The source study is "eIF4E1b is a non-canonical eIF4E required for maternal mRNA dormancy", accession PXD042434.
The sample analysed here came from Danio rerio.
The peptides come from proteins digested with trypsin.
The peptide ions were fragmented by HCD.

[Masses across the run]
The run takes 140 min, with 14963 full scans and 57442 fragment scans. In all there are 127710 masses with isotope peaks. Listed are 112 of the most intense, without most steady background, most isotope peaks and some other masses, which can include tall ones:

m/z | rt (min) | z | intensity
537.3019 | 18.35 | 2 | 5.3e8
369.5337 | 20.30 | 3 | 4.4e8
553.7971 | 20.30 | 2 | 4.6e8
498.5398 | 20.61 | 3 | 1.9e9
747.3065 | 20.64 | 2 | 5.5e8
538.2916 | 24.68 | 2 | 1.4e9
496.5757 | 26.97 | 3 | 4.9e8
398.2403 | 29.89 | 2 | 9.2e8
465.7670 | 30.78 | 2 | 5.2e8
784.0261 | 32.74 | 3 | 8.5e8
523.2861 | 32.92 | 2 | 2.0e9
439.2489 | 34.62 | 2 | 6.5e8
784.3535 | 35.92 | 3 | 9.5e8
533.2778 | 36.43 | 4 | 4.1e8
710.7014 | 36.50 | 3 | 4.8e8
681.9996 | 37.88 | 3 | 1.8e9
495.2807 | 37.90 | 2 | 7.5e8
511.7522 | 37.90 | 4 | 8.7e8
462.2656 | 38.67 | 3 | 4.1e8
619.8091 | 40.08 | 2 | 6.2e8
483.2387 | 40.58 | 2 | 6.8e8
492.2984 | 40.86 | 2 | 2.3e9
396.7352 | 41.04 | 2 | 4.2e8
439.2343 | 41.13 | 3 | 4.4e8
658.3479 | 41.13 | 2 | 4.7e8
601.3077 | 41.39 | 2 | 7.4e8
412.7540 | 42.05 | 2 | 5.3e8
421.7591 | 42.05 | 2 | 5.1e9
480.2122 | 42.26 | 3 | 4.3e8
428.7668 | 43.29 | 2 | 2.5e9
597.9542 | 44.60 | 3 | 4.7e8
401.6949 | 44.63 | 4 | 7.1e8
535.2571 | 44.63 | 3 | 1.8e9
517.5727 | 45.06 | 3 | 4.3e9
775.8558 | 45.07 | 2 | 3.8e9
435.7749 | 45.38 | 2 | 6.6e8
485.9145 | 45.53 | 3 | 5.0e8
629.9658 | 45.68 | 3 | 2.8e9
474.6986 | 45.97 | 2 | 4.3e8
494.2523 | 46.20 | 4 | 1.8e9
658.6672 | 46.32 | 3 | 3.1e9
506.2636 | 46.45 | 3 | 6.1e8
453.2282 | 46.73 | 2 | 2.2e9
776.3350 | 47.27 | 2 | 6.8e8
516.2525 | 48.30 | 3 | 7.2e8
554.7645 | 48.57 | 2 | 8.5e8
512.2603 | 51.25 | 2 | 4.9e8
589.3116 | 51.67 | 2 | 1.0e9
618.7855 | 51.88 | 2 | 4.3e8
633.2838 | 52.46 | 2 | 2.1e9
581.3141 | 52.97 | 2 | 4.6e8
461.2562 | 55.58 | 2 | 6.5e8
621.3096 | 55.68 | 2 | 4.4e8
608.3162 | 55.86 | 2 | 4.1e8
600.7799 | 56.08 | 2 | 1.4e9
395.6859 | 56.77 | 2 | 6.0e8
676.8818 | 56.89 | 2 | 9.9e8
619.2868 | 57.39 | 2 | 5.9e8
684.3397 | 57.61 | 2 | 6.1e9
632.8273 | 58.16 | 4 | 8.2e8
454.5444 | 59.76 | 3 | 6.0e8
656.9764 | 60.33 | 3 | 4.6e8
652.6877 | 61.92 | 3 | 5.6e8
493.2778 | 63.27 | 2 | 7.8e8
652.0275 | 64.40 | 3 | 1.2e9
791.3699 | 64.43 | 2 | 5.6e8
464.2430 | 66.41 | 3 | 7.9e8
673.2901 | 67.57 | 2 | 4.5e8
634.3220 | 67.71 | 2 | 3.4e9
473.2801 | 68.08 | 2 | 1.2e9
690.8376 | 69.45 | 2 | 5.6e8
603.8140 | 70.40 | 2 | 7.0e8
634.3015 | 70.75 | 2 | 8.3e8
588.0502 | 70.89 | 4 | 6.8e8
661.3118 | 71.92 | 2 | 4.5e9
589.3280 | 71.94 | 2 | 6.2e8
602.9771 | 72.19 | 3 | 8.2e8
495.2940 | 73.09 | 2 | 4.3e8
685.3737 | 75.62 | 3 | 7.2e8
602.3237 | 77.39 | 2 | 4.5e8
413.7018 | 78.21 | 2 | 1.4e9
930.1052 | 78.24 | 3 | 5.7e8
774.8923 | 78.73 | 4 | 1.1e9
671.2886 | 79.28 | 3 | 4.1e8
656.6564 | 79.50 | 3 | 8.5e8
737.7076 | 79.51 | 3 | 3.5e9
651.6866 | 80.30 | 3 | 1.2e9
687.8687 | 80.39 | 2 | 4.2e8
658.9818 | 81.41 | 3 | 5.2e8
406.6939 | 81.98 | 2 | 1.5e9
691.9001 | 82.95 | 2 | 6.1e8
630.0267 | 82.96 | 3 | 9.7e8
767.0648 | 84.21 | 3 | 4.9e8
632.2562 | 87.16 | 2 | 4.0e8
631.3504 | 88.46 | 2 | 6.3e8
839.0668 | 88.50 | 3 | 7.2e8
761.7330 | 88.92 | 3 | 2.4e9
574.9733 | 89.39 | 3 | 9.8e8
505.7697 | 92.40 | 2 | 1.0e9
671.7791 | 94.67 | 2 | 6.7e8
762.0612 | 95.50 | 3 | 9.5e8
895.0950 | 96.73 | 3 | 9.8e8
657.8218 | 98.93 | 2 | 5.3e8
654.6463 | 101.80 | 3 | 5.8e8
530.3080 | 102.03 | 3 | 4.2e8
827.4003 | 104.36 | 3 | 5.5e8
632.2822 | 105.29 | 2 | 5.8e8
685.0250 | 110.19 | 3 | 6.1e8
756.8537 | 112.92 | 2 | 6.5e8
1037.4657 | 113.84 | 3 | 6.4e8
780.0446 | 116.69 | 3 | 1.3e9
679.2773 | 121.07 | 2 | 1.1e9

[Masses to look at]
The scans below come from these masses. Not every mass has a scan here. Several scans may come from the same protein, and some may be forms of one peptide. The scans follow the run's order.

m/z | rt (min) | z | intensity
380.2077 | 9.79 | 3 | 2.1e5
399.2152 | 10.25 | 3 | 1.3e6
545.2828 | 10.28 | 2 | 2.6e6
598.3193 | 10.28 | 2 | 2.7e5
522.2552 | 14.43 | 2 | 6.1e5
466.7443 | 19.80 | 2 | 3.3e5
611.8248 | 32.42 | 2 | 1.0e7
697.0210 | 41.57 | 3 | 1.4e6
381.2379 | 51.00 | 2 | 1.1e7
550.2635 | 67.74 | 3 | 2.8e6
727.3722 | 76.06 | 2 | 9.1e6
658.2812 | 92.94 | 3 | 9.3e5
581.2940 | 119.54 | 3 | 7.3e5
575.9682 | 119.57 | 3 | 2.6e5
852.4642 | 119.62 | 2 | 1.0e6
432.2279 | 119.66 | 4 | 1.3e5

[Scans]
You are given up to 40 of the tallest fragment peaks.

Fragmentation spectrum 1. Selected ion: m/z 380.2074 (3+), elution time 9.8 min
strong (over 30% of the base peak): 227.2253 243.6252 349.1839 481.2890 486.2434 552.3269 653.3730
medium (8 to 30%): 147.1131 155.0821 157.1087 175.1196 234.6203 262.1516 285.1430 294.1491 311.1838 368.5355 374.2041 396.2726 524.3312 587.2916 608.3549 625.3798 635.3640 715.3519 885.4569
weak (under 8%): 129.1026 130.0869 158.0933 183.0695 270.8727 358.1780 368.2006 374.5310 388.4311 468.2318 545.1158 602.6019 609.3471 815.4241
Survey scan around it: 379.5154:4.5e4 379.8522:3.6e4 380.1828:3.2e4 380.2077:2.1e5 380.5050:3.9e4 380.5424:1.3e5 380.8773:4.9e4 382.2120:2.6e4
Candidate: RPGIGATHSSR
How sure: very strong
Close rivals: none close
Source protein: 40S ribosomal protein S15 (rps15, Q6Q421)
Peak identities: y3+ = 349.18, y4++ = 243.63, y4+ = 486.24, b5+ = 481.29, b6+ = 552.33, b7+ = 653.37, a6+ = 524.33, precursor-H2O+++ = 374.20, a7+ = 625.38, y1+ = 175.12, b3+ = 311.18, b7-H2O+ = 635.36, y5++ = 294.15, y5+ = 587.29, y7+ = 715.35, y4-H2O++ = 234.62, y1-H2O+ = 157.11, y2+ = 262.15, y9+ = 885.46, y5-H2O++ = 285.14, PG internal = 155.08, precursor-NH3+++ = 374.53, y4-H2O+ = 468.23, y1-NH3+ = 158.09, y7++ = 358.18

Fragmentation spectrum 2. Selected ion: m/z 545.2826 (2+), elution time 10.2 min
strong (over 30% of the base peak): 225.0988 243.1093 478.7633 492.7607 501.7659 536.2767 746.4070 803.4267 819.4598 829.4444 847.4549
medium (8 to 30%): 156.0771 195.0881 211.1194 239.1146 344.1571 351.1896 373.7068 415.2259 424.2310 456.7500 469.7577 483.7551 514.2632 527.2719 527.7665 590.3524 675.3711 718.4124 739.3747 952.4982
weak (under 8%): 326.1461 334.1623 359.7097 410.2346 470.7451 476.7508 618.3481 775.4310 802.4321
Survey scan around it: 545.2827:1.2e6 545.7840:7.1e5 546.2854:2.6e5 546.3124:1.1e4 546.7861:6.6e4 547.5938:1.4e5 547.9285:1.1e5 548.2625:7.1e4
Candidate: HGRPGIGATHS
How sure: very strong
Close rivals: none close
Source protein: 40S ribosomal protein S15 (rps15, Q6Q421)
Peak identities: b9-H2O+ = 829.44, b9+ = 847.45, y2+ = 243.11, a9+ = 819.46, precursor-H2O++ = 536.28, y2-H2O+ = 225.10, b8+ = 746.41, b10++ = 492.76, a8+ = 718.41, b9++ = 424.23, b3+ = 351.19, y10+ = 952.50, b9-H2O++ = 415.23, b10-H2O++ = 483.76, y8+ = 739.37, b2+ = 195.09, TH internal = 239.11, y3+ = 344.16, b8++ = 373.71, b7+ = 675.37, TH-CO internal = 211.12, a6+ = 590.35, b6+ = 618.35, y3-H2O+ = 326.15, y10++ = 476.75, b3-NH3+ = 334.16

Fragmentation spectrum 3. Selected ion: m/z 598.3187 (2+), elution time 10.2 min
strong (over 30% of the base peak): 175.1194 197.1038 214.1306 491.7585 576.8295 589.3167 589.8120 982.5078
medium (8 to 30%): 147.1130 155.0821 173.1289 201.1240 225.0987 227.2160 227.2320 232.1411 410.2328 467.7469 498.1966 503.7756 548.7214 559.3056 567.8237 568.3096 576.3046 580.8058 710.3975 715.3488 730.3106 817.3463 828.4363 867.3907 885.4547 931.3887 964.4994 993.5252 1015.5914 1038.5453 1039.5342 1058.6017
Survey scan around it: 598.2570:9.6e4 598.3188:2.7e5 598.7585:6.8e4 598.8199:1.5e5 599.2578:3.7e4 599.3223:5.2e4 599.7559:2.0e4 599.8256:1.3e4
Compared with scan 1, this peptide measures about 57.02 Da heavier. The peaks in common include that scan's y1+, y7+ and y9+. Moved by the same mass: scan 1's b7+ to 710.40 (b8+ here).
Candidate: GRPGIGATHSSR
How sure: very strong
Close rivals: none close
Source protein: 40S ribosomal protein S15 (rps15, Q6Q421)
Peak identities: y10+ = 982.51, b2-NH3+ = 197.10, y10++ = 491.76, b2+ = 214.13, precursor-NH3++ = 589.81, precursor-H2O++ = 589.32, y1+ = 175.12, y7+ = 715.35, HS internal = 225.10, b10++ = 467.75, b8+ = 710.40, PG internal = 155.08, y10-H2O+ = 964.50, y8+ = 828.44, y9+ = 885.45

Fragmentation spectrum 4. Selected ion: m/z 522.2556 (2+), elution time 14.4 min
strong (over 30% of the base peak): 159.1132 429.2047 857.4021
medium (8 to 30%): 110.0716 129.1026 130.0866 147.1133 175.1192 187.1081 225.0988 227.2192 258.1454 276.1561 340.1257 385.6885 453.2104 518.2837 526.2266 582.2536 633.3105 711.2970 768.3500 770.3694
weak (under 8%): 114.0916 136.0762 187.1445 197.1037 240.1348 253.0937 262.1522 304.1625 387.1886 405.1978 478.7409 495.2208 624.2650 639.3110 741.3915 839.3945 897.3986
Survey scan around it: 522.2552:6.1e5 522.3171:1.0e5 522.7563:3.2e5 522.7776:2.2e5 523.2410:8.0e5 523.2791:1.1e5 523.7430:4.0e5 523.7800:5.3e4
Candidate: SVSHDIEEK
How sure: very strong
Close rivals: none close
Source protein: Septin 9a isoform 2 (septin9a, A0AB13ABE0)
Peak identities: a2+ = 159.11, y7+ = 857.40, y7++ = 429.20, y1-H2O+ = 129.10, Imm-H = 110.07, y5+ = 633.31, b2+ = 187.11, y1+ = 147.11, y2-H2O+ = 258.15, SHD internal = 340.13, y6++ = 385.69, b5+ = 526.23, y2+ = 276.16, SH internal = 225.10, y1-NH3+ = 130.09, y6+ = 770.37, y4+ = 518.28, SHDI internal = 453.21, b7+ = 768.35, b6+ = 639.31, HD internal = 253.09, y3-H2O+ = 387.19, SH-CO internal = 197.10, HDIE internal = 495.22, y3+ = 405.20, y7-H2O+ = 839.39, b8+ = 897.40, y8++ = 478.74

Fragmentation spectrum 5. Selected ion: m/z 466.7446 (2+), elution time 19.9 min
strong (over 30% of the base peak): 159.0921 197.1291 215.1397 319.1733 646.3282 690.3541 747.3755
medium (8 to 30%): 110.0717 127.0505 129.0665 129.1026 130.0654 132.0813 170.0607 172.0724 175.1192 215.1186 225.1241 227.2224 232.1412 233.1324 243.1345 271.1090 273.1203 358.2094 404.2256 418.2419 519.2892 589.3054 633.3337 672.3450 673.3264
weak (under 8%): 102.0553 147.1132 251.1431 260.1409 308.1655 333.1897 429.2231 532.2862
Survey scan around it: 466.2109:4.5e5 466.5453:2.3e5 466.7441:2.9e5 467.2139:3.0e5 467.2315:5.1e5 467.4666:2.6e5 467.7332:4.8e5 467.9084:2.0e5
Candidate: EIGNTVSGR
How sure: very strong
Close rivals: none close
Source protein: Histone deacetylase complex subunit SAP18 (sap18, Q6PC41)
Peak identities: y7+ = 690.35, a2+ = 215.14, y3+ = 319.17, y5+ = 519.29, y4+ = 418.24, y7-NH3+ = 673.33, b2-H2O+ = 225.12, y1+ = 175.12, y7-H2O+ = 672.35, y2+ = 232.14, y6+ = 633.33, GN internal = 172.07, GNT internal = 273.12, b2+ = 243.13, a1+ = 102.06, y6-H2O++ = 308.17, y5-H2O++ = 251.14

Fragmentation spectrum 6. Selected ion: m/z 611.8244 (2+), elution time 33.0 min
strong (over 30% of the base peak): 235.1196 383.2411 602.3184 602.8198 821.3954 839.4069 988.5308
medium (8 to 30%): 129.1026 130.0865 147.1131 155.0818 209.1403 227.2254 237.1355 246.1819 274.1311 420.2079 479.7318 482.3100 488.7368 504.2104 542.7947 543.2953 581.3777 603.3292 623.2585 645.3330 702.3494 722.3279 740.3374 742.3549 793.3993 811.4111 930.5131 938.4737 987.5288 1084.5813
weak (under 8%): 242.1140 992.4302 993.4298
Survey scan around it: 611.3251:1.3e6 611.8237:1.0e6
Candidate: unassigned

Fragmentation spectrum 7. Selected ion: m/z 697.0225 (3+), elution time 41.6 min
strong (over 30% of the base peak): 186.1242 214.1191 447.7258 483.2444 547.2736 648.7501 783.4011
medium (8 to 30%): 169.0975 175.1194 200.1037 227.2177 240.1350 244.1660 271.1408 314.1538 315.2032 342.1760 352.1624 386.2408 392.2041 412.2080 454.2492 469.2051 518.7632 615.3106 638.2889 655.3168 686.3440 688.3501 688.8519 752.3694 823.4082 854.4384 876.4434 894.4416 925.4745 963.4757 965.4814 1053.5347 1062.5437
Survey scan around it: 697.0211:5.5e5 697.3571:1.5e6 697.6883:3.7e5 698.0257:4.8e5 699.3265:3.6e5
Candidate: NVGAGGGAAPAAAAGAAAPAGGDAPAK
How sure: very strong
Close rivals: none close
Source protein: Large ribosomal subunit protein P1 (rplp1, Q6P5K5)
Peak identities: y9+ = 783.40, b2+ = 214.12, a2+ = 186.12, y10+ = 854.44, y9++ = 392.20, b12+ = 894.44, y3+ = 315.20, b11+ = 823.41, y11+ = 925.47, y4+ = 386.24, b3+ = 271.14, b9+ = 655.32, y13+ = 1053.53, y7+ = 615.31, AP internal = 169.10, AAP internal = 240.14, GAA internal = 200.10, b13+ = 965.48, b4+ = 342.18, PAGGDA internal = 469.21, b9-NH3+ = 638.29, b10+ = 752.37, y8+ = 686.34

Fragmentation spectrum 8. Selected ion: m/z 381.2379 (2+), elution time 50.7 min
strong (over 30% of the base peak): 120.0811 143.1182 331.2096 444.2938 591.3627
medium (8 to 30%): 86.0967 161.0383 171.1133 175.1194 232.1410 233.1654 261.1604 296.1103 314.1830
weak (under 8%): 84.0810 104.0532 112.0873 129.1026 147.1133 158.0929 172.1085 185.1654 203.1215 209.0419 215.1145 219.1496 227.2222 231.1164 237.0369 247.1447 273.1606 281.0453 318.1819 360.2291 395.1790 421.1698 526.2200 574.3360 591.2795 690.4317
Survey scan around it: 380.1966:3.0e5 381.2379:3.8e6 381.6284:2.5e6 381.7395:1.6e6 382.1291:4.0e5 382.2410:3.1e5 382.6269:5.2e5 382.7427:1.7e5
Candidate: VAFIVGR
How sure: moderate
Close rivals: none close
Source protein: Period circadian protein homolog 1b isoform X1 (per1b, A0AC58FYL0), if the peptide is right
Peak identities: y5+ = 591.36, a2+ = 143.12, y3+ = 331.21, Imm-F = 120.08, y4+ = 444.29, FI-CO internal = 233.17, b2+ = 171.11, y1+ = 175.12, FI internal = 261.16, Imm-L/I = 86.10, y3-NH3+ = 314.18, y2+ = 232.14, y2-NH3+ = 215.11, y1-NH3+ = 158.09, b3+ = 318.18, y5-NH3+ = 574.34, Imm-R-NH3 = 112.09, FIV internal = 360.23

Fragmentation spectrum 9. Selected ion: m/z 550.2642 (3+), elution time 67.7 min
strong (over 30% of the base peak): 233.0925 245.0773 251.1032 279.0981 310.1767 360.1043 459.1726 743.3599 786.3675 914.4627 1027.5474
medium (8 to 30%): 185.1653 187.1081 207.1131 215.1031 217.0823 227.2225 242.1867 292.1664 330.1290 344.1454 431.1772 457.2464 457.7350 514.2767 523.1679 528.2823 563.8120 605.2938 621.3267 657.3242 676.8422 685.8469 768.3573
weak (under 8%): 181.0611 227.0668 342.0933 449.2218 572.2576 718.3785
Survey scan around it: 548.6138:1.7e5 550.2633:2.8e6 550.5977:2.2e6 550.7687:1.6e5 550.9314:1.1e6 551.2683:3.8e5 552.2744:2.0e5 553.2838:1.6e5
Candidate: none found

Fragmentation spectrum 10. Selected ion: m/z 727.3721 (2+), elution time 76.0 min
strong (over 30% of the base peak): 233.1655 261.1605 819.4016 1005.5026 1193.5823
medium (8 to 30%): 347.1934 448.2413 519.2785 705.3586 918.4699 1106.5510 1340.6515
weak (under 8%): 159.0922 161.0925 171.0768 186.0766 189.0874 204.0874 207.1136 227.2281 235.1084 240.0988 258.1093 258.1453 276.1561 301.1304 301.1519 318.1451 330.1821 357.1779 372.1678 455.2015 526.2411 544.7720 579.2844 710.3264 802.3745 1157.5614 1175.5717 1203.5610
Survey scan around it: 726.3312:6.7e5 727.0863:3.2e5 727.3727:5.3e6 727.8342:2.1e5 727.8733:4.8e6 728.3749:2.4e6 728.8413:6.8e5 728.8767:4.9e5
Candidate: LFSTSVNWATAEK
How sure: very strong
Close rivals: none close
Source protein: Uncharacterized protein isoform X1 (si:ch211-125e6.12, A0AC58GCV6)
Peak identities: a2+ = 233.17, y11+ = 1193.58, y7+ = 819.40, b2+ = 261.16, y9+ = 1005.50, y4+ = 448.24, y5+ = 519.28, y10+ = 1106.55, y8+ = 918.47, y6+ = 705.36, y3+ = 347.19, y12+ = 1340.65, FS internal = 235.11, ST-H2O internal = 171.08, y11-H2O+ = 1175.57, b3-H2O+ = 330.18, FS-CO internal = 207.11, y2+ = 276.16, y2-H2O+ = 258.15, NW internal = 301.13, ST internal = 189.09, NWA internal = 372.17, y7-NH3+ = 802.37, ST-CO internal = 161.09, SVN internal = 301.15, y10-H2O++ = 544.77, Imm-W = 159.09

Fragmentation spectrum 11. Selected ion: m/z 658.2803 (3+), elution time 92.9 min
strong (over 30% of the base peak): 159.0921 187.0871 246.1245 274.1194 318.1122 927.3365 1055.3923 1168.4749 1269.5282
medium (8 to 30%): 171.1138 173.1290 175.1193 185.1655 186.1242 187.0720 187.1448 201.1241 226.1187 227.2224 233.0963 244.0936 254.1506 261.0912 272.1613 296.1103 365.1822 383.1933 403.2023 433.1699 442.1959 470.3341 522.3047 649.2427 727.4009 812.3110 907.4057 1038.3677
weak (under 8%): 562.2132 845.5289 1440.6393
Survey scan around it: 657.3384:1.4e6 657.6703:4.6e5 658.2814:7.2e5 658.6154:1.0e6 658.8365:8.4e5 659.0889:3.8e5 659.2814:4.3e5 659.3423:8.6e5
Candidate: SWMEGLTLQDYSEHC[+45.9877]K
How sure: strong
Close rivals: none close
Source protein: 26S proteasome non-ATPase regulatory subunit 14 (psmd14, A3KNN5)
Peak identities: a2+ = 246.12, b2+ = 274.12, y7+ = 927.34, Imm-W = 159.09, y8+ = 1055.39, MEG internal = 318.11, y9+ = 1168.47, y10+ = 1269.53, ME internal = 261.09, y3+ = 433.17, y6+ = 812.31, y8-NH3+ = 1038.37, y5+ = 649.24, GLT internal = 272.16, ME-CO internal = 233.10, QD internal = 244.09, y2+ = 296.11, GLT-H2O internal = 254.15, GL internal = 171.11, EG internal = 187.07, y4+ = 562.21

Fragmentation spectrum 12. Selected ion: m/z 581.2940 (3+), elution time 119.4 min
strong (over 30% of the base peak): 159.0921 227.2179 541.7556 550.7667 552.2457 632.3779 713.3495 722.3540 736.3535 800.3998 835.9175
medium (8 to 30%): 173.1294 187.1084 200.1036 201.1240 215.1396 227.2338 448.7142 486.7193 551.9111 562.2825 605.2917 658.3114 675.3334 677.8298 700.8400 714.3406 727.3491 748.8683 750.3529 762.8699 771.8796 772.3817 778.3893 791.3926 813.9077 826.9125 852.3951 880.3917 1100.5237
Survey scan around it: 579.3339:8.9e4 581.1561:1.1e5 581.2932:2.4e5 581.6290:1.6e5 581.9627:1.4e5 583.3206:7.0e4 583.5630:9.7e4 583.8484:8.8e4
Candidate: not identified

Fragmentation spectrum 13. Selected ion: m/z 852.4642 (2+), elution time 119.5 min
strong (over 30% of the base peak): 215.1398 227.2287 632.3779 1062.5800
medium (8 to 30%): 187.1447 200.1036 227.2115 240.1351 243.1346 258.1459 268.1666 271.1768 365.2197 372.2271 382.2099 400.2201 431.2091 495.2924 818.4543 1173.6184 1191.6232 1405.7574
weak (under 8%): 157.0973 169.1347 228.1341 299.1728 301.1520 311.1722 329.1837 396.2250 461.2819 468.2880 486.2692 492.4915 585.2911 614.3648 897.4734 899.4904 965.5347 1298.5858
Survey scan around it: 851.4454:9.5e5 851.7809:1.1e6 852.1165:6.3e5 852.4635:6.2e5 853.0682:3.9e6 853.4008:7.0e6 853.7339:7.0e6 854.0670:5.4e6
Candidate: AAGVTIEPFWPGLFAK
How sure: very strong
Close rivals: none close
Source protein: Large ribosomal subunit protein P1 (rplp1, Q6P5K5)
Peak identities: y6+ = 632.38, y9+ = 1062.58, TI internal = 215.14, b3+ = 200.10, y7+ = 818.45, a4+ = 271.18, IE internal = 243.13, y12+ = 1405.76, b5-H2O+ = 382.21, TI-CO internal = 187.14, y3+ = 365.22, PFW internal = 431.21, b5+ = 400.22, y10-H2O+ = 1173.62, GVT internal = 258.15, a5+ = 372.23, PGL internal = 268.17, y10+ = 1191.62, GVT-H2O internal = 240.14, b6-H2O+ = 495.29, y8+ = 965.53, y4-NH3+ = 461.28, b4+ = 299.17, GV internal = 157.10, AGV internal = 228.13, AGVT internal = 329.18, PGLFA internal = 486.27

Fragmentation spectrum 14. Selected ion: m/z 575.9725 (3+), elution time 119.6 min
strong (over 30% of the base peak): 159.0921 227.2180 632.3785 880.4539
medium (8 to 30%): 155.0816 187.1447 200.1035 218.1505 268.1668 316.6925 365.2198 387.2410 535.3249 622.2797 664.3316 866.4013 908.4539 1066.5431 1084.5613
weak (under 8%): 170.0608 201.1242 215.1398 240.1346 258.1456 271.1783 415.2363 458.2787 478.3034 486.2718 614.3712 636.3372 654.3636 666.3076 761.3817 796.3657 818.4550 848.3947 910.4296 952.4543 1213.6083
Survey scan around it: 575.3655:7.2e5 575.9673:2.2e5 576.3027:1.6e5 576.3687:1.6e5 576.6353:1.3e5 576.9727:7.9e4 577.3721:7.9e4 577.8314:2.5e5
Against scan 13, the neutral mass is about 21.98 Da heavier. Shared peaks include that scan's b3+, y3+, y6+ and y7+. Moved by the same mass: that scan's y10+ to 1213.61.
Candidate: AAGVTIEPFWPGLFAK and a sodium ion in place of a proton (+21.982 Da), position not fixed by the fragments
How sure: strong
Close rivals: none close
Source protein: Large ribosomal subunit protein P1 (rplp1, Q6P5K5)
Peak identities: Imm-W = 159.09, y6+ = 632.38, a9+ = 880.45, y6++ = 316.69, b9+ = 908.45, y5+ = 535.32, y5++ = 268.17, b7+ = 664.33, PG internal = 155.08, y3+ = 365.22, TI-CO internal = 187.14, y2+ = 218.15, b3+ = 200.10, y10+ = 1213.61, PGLF internal = 415.24, PGLFA internal = 486.27, y7+ = 818.46, TI internal = 215.14, y4+ = 478.30, a7+ = 636.34, y2-NH3+ = 201.12, GVT internal = 258.15, b8+ = 761.38, GVT-H2O internal = 240.13

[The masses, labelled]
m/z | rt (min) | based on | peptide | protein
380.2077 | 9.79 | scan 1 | RPGIGATHSSR | rps15
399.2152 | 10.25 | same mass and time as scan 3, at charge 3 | GRPGIGATHSSR | rps15
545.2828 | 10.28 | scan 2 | HGRPGIGATHS | rps15
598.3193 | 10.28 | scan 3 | GRPGIGATHSSR | rps15
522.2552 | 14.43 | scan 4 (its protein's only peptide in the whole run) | SVSHDIEEK | septin9a (rests on one peptide)
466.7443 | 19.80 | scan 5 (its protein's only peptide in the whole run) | EIGNTVSGR | sap18 (rests on one peptide)
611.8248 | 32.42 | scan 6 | unlabelled | -
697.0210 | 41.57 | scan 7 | NVGAGGGAAPAAAAGAAAPAGGDAPAK | rplp1
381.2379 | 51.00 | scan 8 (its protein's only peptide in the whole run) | VAFIVGR (uncertain) | per1b, if the peptide is right (rests on one peptide)
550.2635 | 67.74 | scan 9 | unlabelled | -
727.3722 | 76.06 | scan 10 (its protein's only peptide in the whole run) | LFSTSVNWATAEK | si:ch211-125e6.12 (rests on one peptide)
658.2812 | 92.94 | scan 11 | SWMEGLTLQDYSEHC[+45.9877]K | psmd14
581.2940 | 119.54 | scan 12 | unlabelled | -
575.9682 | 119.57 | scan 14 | AAGVTIEPFWPGLFAK with a sodium ion in place of a proton (+21.982 Da) (unlocalised) | rplp1
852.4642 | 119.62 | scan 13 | AAGVTIEPFWPGLFAK | rplp1
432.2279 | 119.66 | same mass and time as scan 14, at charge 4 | AAGVTIEPFWPGLFAK with a sodium ion in place of a proton (+21.982 Da) (unlocalised) | rplp1

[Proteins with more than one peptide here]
- Scans 1, 2 and 3: 3 peptides of 40S ribosomal protein S15 (rps15, Q6Q421). These scans cover residues 128-140 of its 145 residues.
- Scans 7, 13 and 14: 2 peptides of Large ribosomal subunit protein P1 (rplp1, Q6P5K5). These scans cover residues 34-49 and 62-88 of its 113 residues.